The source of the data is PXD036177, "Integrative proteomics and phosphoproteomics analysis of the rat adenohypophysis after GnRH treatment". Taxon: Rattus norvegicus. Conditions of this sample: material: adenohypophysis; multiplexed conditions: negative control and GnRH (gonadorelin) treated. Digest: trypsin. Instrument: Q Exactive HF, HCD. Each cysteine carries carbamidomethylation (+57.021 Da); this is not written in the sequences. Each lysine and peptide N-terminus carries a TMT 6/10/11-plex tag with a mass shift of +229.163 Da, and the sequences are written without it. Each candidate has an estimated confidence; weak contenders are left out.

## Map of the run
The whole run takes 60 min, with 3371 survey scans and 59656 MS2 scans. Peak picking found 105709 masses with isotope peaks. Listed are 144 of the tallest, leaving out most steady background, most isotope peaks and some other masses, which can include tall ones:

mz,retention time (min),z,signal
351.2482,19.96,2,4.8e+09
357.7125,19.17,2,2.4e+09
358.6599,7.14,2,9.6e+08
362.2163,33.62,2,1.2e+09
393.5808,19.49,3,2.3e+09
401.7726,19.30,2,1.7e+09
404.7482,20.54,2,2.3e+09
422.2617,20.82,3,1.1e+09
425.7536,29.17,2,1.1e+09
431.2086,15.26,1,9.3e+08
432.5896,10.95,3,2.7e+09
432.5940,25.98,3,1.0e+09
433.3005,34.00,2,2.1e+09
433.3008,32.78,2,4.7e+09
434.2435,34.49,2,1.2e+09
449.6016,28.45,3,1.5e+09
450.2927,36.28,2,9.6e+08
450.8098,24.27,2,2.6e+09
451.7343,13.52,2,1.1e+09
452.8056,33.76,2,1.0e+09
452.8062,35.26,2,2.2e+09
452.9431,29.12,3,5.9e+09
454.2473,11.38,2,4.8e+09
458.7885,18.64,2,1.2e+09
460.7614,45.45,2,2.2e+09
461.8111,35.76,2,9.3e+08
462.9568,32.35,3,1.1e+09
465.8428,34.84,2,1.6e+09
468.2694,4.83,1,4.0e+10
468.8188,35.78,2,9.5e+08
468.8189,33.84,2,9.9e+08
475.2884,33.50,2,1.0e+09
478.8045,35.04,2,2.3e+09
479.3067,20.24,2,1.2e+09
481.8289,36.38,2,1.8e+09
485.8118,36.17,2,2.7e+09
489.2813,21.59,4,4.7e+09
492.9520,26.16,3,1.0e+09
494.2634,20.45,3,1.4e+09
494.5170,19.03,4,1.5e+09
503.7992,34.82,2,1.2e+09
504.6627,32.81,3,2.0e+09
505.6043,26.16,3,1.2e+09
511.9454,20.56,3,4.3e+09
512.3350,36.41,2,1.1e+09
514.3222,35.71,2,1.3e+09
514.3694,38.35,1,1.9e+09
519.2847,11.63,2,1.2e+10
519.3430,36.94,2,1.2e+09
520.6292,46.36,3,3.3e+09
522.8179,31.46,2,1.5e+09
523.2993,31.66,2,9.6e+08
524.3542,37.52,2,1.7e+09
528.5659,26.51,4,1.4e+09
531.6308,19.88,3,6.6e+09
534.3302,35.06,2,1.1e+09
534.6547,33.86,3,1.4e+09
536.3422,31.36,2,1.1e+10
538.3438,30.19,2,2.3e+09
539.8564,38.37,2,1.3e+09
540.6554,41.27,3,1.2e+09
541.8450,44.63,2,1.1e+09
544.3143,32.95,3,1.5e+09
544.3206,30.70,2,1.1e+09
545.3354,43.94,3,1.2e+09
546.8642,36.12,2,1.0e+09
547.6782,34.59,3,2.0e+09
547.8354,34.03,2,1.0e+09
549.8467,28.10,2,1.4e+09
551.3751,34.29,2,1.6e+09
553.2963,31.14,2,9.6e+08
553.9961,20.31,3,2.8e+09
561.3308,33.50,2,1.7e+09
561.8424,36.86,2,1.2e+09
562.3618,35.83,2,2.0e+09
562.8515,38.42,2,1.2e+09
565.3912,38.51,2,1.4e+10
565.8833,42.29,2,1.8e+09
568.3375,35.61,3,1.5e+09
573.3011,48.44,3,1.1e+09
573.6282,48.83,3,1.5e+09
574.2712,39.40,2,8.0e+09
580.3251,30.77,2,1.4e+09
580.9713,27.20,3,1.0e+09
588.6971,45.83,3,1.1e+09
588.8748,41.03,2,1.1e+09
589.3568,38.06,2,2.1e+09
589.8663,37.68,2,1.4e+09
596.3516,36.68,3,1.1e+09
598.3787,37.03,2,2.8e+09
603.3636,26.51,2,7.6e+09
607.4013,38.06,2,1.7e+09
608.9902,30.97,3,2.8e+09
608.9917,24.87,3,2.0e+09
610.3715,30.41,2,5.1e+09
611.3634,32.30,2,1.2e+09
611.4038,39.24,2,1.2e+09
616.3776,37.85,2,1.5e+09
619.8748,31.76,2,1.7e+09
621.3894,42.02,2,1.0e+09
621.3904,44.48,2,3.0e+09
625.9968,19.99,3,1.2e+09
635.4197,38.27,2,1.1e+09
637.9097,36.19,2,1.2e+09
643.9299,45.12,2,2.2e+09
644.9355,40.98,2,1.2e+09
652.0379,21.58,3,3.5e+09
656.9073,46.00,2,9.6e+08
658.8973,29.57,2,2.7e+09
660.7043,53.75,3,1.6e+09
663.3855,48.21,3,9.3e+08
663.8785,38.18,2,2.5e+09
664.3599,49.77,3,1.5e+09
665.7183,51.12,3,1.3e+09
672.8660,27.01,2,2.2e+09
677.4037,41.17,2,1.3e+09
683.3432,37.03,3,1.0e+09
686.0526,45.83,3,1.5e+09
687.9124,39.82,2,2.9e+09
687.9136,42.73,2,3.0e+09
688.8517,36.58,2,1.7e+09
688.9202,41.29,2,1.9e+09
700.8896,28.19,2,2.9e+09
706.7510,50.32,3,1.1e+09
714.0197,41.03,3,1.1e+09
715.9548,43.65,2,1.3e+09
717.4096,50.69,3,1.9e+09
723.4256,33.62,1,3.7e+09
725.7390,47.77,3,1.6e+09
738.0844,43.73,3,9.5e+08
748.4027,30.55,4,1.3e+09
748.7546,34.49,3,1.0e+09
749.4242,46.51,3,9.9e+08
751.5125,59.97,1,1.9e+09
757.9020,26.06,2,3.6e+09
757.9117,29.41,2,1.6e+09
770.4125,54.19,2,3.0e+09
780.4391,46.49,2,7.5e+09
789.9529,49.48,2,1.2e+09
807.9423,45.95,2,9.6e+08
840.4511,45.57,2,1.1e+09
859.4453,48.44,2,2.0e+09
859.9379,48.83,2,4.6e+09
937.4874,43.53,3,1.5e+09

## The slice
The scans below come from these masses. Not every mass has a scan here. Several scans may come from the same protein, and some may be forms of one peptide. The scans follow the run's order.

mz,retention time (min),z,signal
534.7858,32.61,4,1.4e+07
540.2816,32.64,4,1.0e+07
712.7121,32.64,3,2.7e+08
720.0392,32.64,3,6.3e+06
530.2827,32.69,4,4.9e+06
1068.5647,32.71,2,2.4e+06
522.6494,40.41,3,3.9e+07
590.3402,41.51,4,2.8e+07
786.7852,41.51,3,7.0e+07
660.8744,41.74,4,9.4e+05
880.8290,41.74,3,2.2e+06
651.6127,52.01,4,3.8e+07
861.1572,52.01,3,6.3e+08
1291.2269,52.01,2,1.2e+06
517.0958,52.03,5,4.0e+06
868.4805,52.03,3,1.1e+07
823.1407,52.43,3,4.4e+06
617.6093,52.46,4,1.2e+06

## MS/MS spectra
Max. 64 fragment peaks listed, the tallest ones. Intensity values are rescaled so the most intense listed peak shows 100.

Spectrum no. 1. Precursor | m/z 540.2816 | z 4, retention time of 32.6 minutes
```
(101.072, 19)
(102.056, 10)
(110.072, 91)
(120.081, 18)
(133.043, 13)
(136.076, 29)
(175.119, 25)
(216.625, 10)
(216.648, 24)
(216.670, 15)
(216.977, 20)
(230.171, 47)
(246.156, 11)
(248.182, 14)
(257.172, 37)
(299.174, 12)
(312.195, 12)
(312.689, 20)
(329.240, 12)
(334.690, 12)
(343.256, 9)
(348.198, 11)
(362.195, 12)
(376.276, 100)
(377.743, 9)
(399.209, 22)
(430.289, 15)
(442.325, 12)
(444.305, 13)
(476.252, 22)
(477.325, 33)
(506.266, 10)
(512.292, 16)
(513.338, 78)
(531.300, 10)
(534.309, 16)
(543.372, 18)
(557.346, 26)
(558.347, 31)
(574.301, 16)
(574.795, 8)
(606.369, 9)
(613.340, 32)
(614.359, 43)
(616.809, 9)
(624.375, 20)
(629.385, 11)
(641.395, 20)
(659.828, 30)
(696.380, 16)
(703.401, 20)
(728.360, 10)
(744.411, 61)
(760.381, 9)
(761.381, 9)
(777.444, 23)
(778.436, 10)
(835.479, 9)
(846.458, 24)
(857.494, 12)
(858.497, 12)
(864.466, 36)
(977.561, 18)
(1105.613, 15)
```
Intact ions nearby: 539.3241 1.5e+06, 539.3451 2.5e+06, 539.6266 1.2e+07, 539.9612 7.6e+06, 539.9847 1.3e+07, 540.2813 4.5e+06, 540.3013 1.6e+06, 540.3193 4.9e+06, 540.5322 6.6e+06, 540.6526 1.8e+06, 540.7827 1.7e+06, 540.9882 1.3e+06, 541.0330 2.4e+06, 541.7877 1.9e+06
Call: ISLCHGNPTFSSETK with a sodium ion in place of a proton (+21.982 Da); the site is not settled, good, 90%
Fragment annotation: {"y1": 376.276, "y2": 477.325, "y8^2": 574.301, "y10^2": 659.828, "y11^2": 728.360, "b1": 343.256, "b2": 430.289, "b3": 543.372, "b4": 703.401, "b7^2": 506.266, "imm. H": 110.072, "imm. F": 120.081, "imm. C(cam)": 133.043, "cleaved tag": 230.171}

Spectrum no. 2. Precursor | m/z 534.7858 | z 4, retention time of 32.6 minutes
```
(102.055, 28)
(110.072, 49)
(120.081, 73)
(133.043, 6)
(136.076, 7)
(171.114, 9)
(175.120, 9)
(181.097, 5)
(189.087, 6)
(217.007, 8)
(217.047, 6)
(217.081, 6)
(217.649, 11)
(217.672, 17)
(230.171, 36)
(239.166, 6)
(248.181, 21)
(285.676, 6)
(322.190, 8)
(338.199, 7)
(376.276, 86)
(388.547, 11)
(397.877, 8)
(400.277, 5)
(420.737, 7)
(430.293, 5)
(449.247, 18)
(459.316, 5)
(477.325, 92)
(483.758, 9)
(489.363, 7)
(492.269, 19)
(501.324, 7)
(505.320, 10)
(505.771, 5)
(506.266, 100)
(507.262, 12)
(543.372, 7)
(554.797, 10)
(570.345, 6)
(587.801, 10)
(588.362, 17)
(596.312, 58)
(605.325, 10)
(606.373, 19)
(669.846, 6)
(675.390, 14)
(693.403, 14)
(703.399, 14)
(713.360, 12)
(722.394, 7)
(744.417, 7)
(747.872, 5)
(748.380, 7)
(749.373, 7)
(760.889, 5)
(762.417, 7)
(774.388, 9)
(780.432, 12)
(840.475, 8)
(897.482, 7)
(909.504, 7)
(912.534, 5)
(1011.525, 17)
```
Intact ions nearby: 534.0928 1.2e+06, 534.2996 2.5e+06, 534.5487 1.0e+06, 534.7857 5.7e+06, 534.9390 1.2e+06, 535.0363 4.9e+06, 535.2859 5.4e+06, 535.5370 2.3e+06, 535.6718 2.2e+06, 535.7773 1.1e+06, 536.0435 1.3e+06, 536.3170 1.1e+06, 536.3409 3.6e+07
Compared with scan 1, this peptide measures about 21.98 Da lighter. Recurring here: that scan's b2, b3, b4, b7^2, y1 and y2.
Call: ISLCHGNPTFSSETK, firm, 99%
Fragment annotation: {"y1": 376.276, "y2": 477.325, "y2^2": 239.166, "y3": 606.373, "y4": 693.403, "y5": 780.432, "b2": 430.293, "b3": 543.372, "b4": 703.399, "b5": 840.475, "b5^2": 420.737, "b6": 897.482, "b6^2": 449.247, "b7": 1011.525, "b7^2": 506.266, "b8^2": 554.797, "b9^2": 605.325, "y2-H2O": 459.316, "y3-H2O": 588.362, "y4-H2O": 675.390, "y4-H2O^2": 338.199, "y5-H2O": 762.417, "y6-H2O": 909.504, "y7-H2O^2": 505.771, "b9-H2O^2": 596.312, "b10-H2O^2": 669.846, "b11-H2O^2": 713.360, "int SE-CO": 189.087, "int SE": 217.081, "imm. E": 102.055, "imm. H": 110.072, "imm. F": 120.081, "imm. C(cam)": 133.043, "cleaved tag": 230.171}

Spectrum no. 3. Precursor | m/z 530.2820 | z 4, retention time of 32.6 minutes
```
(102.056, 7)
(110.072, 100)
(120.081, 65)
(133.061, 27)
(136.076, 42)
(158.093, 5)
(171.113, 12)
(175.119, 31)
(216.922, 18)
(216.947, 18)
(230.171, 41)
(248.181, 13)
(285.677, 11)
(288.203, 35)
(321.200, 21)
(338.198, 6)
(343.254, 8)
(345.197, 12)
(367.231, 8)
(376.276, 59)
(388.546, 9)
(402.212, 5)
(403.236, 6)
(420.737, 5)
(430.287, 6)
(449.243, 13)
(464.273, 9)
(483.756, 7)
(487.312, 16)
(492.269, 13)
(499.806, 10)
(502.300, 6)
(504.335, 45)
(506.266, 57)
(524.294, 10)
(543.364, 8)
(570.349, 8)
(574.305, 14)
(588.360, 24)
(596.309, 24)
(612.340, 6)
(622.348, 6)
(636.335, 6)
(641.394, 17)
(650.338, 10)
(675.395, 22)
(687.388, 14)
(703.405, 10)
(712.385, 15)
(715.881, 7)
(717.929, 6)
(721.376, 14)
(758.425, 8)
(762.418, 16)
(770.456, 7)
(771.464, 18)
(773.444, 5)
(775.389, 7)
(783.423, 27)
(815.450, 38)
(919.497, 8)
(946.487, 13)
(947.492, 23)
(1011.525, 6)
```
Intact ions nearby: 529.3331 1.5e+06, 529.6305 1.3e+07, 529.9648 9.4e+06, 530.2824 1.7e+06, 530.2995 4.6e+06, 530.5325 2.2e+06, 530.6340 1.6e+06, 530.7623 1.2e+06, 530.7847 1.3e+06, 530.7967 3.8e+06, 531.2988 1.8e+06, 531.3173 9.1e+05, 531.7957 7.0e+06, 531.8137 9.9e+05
Compared with scan 2, this peptide measures about 18.02 Da lighter. Shared peaks include scan 2's b2, b3, b4, b5^2, b6^2, b7, b7^2 and y1. Shifted by that mass: scan 2's y3 to 588.360, y4 to 675.395, y5 to 762.418.
Call: ISLCHGNPTFSSET(-h2o)K, fair, 65%; alternatively ISLCHGNPTFSSE(-h2o)TK, speculative, 20%
The peaks do not settle the modification site.
Fragment annotation for the leading candidate: {"y1": 376.276, "y3": 588.360, "y4": 675.395, "y4^2": 338.198, "y5": 762.418, "b1": 343.254, "b2": 430.287, "b3": 543.364, "b4": 703.405, "b5^2": 420.737, "b6^2": 449.243, "b7": 1011.525, "b7^2": 506.266, "y3-H2O": 570.349, "y3-H2O^2": 285.677, "b9-H2O^2": 596.309, "imm. E": 102.056, "imm. H": 110.072, "imm. F": 120.081, "cleaved tag": 230.171}

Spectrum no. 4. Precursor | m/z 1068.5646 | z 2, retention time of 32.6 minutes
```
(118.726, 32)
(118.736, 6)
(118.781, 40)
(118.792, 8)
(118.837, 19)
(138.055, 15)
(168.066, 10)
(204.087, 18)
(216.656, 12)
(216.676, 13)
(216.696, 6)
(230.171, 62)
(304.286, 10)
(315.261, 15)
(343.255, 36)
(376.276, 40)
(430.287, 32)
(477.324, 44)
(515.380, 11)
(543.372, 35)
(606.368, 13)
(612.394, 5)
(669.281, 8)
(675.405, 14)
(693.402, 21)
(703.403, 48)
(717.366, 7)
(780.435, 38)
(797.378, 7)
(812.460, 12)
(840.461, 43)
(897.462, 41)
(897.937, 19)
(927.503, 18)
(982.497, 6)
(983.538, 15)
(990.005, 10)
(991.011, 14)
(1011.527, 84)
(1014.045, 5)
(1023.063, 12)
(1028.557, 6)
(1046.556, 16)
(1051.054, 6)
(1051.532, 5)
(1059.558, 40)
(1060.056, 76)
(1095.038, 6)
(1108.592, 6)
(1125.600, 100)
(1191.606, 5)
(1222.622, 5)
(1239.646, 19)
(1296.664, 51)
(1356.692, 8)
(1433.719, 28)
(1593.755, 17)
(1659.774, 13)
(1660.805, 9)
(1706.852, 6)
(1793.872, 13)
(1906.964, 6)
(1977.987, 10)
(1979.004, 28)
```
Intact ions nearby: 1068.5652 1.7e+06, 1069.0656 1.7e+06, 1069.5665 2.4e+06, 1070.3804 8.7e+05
The same neutral mass as scan 2, in a different charge state and at about the same time. The peaks in common include scan 2's b4, b5, b7, y1, y2, y3, y4 and y5.
Call: ISLCHGNPTFSSETK, firm, 99%
Fragment annotation: {"y1": 376.276, "y2": 477.324, "y3": 606.368, "y4": 693.402, "y5": 780.435, "y6": 927.503, "y7": 1028.557, "y8": 1125.600, "y9": 1239.646, "y10": 1296.664, "y11": 1433.719, "y11^2": 717.366, "y12": 1593.755, "y12^2": 797.378, "y13": 1706.852, "y14": 1793.872, "b1": 343.255, "b2": 430.287, "b3": 543.372, "b4": 703.403, "b5": 840.461, "b7": 1011.527, "b10": 1356.692, "y9-NH3": 1222.622, "b9-H2O": 1191.606, "a1": 315.261, "a3": 515.380, "a4": 675.405, "a7": 983.538, "precursor-H2O^2": 1059.558, "precursor-NH3^2": 1060.056, "cleaved tag": 230.171}

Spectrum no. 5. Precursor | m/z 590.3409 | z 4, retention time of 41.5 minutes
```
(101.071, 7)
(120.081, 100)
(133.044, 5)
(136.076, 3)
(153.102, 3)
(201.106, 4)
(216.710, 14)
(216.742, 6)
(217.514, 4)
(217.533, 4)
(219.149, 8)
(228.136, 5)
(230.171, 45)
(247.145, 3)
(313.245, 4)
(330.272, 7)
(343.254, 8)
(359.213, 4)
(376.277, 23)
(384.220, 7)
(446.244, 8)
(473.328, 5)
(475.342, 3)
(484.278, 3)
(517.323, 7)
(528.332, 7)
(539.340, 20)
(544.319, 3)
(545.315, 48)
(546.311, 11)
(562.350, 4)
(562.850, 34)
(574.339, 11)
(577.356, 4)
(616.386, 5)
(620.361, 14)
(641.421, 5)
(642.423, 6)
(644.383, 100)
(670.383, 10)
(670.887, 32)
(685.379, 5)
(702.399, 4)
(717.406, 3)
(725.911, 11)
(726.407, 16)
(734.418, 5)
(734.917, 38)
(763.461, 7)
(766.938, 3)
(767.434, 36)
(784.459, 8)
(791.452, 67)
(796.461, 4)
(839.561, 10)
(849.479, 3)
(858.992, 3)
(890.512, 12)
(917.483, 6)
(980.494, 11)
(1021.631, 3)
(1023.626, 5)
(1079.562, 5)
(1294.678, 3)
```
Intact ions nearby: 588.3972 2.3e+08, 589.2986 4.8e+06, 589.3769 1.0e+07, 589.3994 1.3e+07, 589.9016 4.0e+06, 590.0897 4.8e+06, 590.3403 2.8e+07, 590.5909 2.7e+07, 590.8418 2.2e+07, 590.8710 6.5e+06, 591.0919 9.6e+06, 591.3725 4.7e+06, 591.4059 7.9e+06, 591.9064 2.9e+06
Call: ESVVFVQTDKPMYK, firm, 99%
Fragment annotation: {"y1": 376.277, "y2": 539.340, "y3": 670.383, "y4": 767.434, "y4^2": 384.220, "y5^2": 562.850, "y6^2": 620.361, "y7^2": 670.887, "y8^2": 734.917, "y9^2": 784.459, "b1": 359.213, "b2": 446.244, "b3": 545.315, "b4": 644.383, "b5": 791.452, "b6": 890.512, "b10^2": 796.461, "y8-H2O^2": 725.911, "y8-NH3^2": 726.407, "y10-NH3^2": 849.479, "a3": 517.323, "a4": 616.386, "a5": 763.461, "int VF-CO": 219.149, "int VQ": 228.136, "int VF": 247.145, "int TDK": 574.339, "int QTDK": 702.399, "imm. Q": 101.071, "imm. F": 120.081, "imm. Y": 136.076, "cleaved tag": 230.171}

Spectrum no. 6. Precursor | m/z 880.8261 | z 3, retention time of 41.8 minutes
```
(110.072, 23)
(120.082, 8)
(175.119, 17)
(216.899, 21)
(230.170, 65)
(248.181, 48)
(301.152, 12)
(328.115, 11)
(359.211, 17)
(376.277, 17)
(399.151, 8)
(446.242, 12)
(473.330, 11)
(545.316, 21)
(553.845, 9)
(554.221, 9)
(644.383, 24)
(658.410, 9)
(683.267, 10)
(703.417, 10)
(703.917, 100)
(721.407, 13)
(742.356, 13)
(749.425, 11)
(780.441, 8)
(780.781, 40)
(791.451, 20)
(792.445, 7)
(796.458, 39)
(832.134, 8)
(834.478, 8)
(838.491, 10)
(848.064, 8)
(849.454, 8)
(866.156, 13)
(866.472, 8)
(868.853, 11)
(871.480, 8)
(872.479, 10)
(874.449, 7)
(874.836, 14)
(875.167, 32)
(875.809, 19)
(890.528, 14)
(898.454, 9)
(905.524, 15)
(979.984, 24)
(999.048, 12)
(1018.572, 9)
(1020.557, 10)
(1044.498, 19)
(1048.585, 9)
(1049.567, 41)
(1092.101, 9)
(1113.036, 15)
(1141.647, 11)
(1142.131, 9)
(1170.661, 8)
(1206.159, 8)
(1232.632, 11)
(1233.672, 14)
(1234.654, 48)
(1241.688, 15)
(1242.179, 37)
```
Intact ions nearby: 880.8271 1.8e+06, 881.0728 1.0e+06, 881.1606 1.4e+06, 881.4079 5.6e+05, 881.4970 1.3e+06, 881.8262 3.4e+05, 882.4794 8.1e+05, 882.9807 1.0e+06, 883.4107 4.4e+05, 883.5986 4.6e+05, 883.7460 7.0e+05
Relative to scan 5, the neutral mass is about 282.12 Da heavier. The peaks in common include scan 5's b1, b2, b3, b4, b5, b6 and b10^2. Shifted by that mass, divided by the ion's charge: scan 5's y1 to 658.410 (y4 here), y4 to 1049.567 (y7 here), y5^2 to 703.917 (y8^2 here).
Call: ESVVFVQTDKPMYKPGQ, firm, 99%
Fragment annotation: {"y3": 301.152, "y4": 658.410, "y7": 1049.567, "y8^2": 703.917, "y13^2": 999.048, "y14^2": 1048.585, "y16^2": 1141.647, "b1": 359.211, "b2": 446.242, "b3": 545.316, "b4": 644.383, "b5": 791.451, "b6": 890.528, "b7": 1018.572, "b9": 1234.654, "b10^2": 796.458, "b14^2": 1170.661, "precursor-H2O^3": 874.836, "precursor-NH3^3": 875.167, "int KPMY": 749.425, "imm. F": 120.082, "cleaved tag": 230.170}

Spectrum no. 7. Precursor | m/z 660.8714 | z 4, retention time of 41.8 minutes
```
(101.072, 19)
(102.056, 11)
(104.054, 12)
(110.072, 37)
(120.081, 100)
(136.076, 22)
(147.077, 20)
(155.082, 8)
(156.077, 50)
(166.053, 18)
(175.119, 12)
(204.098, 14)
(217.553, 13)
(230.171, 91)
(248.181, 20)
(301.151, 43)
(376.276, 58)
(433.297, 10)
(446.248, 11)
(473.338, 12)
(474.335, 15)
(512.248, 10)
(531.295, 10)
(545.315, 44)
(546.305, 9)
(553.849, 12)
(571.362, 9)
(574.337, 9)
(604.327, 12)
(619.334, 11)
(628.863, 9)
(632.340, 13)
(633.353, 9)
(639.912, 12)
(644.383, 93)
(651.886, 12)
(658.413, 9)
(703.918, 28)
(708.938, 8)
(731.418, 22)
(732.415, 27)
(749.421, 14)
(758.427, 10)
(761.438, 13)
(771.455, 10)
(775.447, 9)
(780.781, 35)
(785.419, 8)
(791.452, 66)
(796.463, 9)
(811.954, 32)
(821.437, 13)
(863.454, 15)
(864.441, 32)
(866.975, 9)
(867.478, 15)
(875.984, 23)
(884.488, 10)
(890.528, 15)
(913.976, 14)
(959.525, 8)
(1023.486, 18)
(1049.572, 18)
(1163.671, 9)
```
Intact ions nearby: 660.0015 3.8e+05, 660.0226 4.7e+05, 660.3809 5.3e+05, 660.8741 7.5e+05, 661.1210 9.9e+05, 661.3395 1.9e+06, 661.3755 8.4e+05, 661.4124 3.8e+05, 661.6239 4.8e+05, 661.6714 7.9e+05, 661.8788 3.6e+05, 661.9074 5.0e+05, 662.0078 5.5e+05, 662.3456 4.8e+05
The same neutral mass as scan 6, at another charge and at about the same time. Shared peaks include that scan's b4, b5, b6, b10^2, y3, y4, y7 and y8^2.
Call: ESVVFVQTDKPMYKPGQ, firm, 99%
Fragment annotation: {"y1": 147.077, "y2": 204.098, "y3": 301.151, "y4": 658.413, "y7": 1049.572, "y8^2": 703.918, "y9^2": 761.438, "y10^2": 811.954, "y11^2": 875.984, "y15^3": 732.415, "b2": 446.248, "b3": 545.315, "b4": 644.383, "b5": 791.452, "b6": 890.528, "b10^2": 796.463, "b14^3": 780.781, "y11-H2O^2": 866.975, "y11-NH3^2": 867.478, "int PG": 155.082, "int TDK": 574.337, "int KPMY": 749.421, "imm. Q": 101.072, "imm. E": 102.056, "imm. M": 104.054, "imm. F": 120.081, "imm. Y": 136.076, "cleaved tag": 230.171}

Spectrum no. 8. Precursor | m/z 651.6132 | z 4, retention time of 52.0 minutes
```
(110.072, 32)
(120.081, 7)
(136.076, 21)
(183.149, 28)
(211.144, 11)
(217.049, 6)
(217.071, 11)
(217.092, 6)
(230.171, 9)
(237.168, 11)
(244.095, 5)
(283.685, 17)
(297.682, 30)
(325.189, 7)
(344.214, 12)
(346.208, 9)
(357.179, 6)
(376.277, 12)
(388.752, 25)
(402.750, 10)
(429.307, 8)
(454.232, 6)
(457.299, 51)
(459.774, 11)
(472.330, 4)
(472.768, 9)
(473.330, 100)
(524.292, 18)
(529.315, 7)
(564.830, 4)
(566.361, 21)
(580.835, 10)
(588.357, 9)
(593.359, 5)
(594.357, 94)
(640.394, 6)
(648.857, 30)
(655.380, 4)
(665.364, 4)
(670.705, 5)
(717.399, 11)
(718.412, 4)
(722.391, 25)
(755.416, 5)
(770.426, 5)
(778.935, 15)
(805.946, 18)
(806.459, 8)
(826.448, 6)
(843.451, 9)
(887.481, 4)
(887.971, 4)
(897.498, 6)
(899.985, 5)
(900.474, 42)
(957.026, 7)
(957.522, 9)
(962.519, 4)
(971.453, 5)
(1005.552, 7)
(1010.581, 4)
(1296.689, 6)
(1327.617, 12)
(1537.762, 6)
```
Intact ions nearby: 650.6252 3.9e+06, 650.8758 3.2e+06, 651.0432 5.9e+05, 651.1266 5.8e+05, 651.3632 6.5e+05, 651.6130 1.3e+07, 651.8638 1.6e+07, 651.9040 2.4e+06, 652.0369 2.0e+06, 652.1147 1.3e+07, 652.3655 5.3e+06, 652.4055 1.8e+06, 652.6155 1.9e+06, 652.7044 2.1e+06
Call: unidentified

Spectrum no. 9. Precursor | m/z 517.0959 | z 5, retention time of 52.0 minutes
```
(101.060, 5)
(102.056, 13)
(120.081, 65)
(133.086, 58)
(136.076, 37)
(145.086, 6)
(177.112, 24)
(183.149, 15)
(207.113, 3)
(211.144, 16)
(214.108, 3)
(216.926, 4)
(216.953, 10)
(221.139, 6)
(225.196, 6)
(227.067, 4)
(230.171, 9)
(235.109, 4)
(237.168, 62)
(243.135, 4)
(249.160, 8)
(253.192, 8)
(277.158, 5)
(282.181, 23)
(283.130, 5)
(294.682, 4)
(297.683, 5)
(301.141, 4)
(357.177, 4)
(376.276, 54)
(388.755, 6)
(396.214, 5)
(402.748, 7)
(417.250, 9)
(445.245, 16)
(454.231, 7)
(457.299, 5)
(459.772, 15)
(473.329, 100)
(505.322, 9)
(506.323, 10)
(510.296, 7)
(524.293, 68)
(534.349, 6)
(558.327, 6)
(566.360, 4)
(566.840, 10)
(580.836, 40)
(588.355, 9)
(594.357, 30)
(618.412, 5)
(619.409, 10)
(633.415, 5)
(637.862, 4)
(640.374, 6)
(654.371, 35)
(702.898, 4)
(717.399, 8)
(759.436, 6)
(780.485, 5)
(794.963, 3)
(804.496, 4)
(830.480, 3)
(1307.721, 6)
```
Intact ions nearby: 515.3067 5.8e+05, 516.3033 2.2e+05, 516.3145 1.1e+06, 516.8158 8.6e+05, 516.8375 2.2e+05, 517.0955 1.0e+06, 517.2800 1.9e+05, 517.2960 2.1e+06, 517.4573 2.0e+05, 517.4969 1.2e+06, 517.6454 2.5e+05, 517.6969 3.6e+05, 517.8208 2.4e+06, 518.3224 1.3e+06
Call: NLHPLNELFPLAYIEDPK, firm, 99%
Fragment annotation: {"y1": 376.276, "y2": 473.329, "y2^2": 237.168, "y3": 588.355, "y3^2": 294.682, "y4": 717.399, "y5": 830.480, "y9^2": 637.862, "b2": 457.299, "b3": 594.357, "b3^2": 297.683, "b5": 804.496, "b5^2": 402.748, "b6^2": 459.772, "b7^2": 524.293, "b8^2": 580.836, "b9": 1307.721, "b9^2": 654.371, "b10^2": 702.898, "b11^2": 759.436, "b12^2": 794.963, "a3": 566.360, "int PL-CO": 183.149, "int AY-CO": 207.113, "int PL": 211.144, "int AY": 235.109, "int EL": 243.135, "int YI-CO": 249.160, "int YI": 277.158, "int PLA": 282.181, "int LNE": 357.177, "int PLAY": 445.245, "int PLNE": 454.231, "int PLAYI": 558.327, "imm. E": 102.056, "imm. F": 120.081, "imm. Y": 136.076, "cleaved tag": 230.171}

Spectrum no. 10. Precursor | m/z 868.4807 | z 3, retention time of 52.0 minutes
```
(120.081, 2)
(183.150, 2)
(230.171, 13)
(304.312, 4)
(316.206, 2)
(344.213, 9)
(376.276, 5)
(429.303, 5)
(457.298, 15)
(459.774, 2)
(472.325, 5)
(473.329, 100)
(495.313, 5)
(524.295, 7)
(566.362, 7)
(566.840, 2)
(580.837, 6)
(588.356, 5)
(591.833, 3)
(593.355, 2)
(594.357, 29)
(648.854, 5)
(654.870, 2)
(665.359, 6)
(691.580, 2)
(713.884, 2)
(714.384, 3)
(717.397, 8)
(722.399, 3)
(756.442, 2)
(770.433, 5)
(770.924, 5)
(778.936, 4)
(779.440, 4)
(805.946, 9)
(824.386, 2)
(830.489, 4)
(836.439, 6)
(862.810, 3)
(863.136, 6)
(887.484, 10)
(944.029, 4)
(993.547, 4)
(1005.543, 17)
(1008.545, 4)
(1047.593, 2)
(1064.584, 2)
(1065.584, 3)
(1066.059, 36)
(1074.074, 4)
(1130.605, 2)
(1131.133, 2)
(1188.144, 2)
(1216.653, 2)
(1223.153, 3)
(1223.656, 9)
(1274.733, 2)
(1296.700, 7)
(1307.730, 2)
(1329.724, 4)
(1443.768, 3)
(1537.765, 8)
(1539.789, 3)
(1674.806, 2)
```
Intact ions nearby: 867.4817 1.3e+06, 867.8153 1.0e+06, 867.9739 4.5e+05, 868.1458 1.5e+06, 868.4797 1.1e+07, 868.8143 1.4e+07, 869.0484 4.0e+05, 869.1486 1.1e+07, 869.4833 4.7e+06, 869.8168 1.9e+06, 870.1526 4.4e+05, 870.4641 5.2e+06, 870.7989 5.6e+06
Call: no reliable match

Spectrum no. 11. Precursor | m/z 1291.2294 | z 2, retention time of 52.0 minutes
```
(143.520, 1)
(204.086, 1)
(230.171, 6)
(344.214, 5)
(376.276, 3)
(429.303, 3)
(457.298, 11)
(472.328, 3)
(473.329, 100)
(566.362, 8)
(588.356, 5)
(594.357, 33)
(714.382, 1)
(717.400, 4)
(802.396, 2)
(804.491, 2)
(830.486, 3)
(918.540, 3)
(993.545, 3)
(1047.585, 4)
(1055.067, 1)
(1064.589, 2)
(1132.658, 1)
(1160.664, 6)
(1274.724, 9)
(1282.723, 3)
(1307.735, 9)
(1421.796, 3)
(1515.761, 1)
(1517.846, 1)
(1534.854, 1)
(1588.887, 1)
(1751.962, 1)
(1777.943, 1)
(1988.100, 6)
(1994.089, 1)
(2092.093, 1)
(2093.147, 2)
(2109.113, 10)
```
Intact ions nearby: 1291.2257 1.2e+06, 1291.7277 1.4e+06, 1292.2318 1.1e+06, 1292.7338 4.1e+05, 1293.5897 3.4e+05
Same neutral mass as scan 9, in a different charge state and at about the same time. Shared peaks include scan 9's b3, b5, b9, y1, y2, y3, y4 and y5.
Call: NLHPLNELFPLAYIEDPK, firm, 99%
Fragment annotation: {"y1": 376.276, "y2": 473.329, "y3": 588.356, "y4": 717.400, "y5": 830.486, "y6": 993.545, "y7": 1064.589, "y9": 1274.724, "y10": 1421.796, "y11": 1534.854, "y13": 1777.943, "y15": 1988.100, "b1": 344.214, "b2": 457.298, "b3": 594.357, "b5": 804.491, "b6": 918.540, "b7": 1047.585, "b8": 1160.664, "b9": 1307.735, "b11": 1517.846, "b12": 1588.887, "b13": 1751.962, "b15": 1994.089, "b16": 2109.113, "b16^2": 1055.067, "b16-NH3": 2092.093, "a2": 429.303, "a3": 566.362, "precursor-NH3^2": 1282.723, "int PLNELF": 714.382, "cleaved tag": 230.171}

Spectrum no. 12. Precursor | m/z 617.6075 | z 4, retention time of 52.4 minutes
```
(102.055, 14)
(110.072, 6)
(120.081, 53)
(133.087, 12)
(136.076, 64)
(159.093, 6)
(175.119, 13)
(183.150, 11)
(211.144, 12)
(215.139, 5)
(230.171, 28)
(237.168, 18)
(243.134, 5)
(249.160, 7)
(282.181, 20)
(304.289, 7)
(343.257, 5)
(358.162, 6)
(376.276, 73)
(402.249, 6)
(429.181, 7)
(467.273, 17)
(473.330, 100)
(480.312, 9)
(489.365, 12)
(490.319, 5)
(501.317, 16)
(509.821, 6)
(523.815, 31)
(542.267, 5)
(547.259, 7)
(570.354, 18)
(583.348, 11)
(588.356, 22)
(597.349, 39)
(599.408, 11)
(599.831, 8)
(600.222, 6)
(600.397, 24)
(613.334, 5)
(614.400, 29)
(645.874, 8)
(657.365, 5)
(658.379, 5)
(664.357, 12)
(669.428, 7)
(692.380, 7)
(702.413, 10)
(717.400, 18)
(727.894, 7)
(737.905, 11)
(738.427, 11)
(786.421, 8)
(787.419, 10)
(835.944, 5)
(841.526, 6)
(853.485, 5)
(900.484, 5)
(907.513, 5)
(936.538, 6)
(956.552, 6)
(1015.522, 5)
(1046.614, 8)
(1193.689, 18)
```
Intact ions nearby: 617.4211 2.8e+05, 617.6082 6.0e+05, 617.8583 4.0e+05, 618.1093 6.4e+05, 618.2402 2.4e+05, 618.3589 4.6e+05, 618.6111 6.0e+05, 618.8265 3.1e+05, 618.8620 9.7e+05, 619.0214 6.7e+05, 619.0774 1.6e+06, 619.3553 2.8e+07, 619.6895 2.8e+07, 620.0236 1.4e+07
Against scan 9, this peptide measures about 114.04 Da lighter. The peaks in common include that scan's y1, y2, y2^2, y3 and y4. Moved by the same mass, divided by the ion's charge: scan 9's b2 to 343.257 (b1 here), b3 to 480.312 (b2 here), b7^2 to 467.273 (b6^2 here), b8^2 to 523.815 (b7^2 here), b9 to 1193.689 (b8 here).
Call: LHPLNELFPLAYIEDPK, firm, 99%
Fragment annotation: {"y1": 376.276, "y2": 473.330, "y2^2": 237.168, "y3": 588.356, "y4": 717.400, "b1": 343.257, "b2": 480.312, "b6^2": 467.273, "b7": 1046.614, "b7^2": 523.815, "b8": 1193.689, "b8^2": 597.349, "b9^2": 645.874, "b10^2": 702.413, "int PL-CO": 183.150, "int PL": 211.144, "int EL-CO": 215.139, "int EL": 243.134, "int PLA": 282.181, "int IED": 358.162, "imm. E": 102.055, "imm. H": 110.072, "imm. F": 120.081, "imm. Y": 136.076, "cleaved tag": 230.171}

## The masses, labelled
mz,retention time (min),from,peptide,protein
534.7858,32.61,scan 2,ISLCHGNPTFSSETK,A1i3
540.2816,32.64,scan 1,ISLCHGNPTFSSETK + a sodium ion in place of a proton (+21.982 Da) (site open),A1i3
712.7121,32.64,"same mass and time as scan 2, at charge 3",ISLCHGNPTFSSETK,A1i3
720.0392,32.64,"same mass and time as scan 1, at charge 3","ISLCHGNPTFSSETK, carrying a sodium ion in place of a proton (+21.982 Da) at an undetermined site",A1i3
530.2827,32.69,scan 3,ISLCHGNPTFSSET(-h2o)K (site uncertain),A1i3
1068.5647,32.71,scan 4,ISLCHGNPTFSSETK,A1i3
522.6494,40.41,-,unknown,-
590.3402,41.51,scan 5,ESVVFVQTDKPMYK,A1i3 (or a close relative)
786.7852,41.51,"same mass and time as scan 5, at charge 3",ESVVFVQTDKPMYK,A1i3 (or a close relative)
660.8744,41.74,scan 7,ESVVFVQTDKPMYKPGQ,A1i3 (or a close relative)
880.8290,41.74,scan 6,ESVVFVQTDKPMYKPGQ,A1i3 (or a close relative)
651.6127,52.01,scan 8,unknown,-
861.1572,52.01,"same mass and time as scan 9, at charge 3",NLHPLNELFPLAYIEDPK,A1i3 (or a close relative)
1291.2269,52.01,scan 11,NLHPLNELFPLAYIEDPK,A1i3 (or a close relative)
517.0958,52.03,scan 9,NLHPLNELFPLAYIEDPK,A1i3 (or a close relative)
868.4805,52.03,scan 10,unknown,-
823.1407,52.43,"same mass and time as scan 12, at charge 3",LHPLNELFPLAYIEDPK,A1i3 (or a close relative)
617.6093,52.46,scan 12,LHPLNELFPLAYIEDPK,A1i3 (or a close relative)

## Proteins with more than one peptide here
- Scans 1, 2, 3, 4, 5, 6, 7, 9, 11 and 12: 5 peptides of Alpha-1-inhibitor 3 (A1i3, P14046). These scans cover residues 126-142, 154-171 and 266-280 of its 1477 residues. 4 of the peptides could also come from a close relative.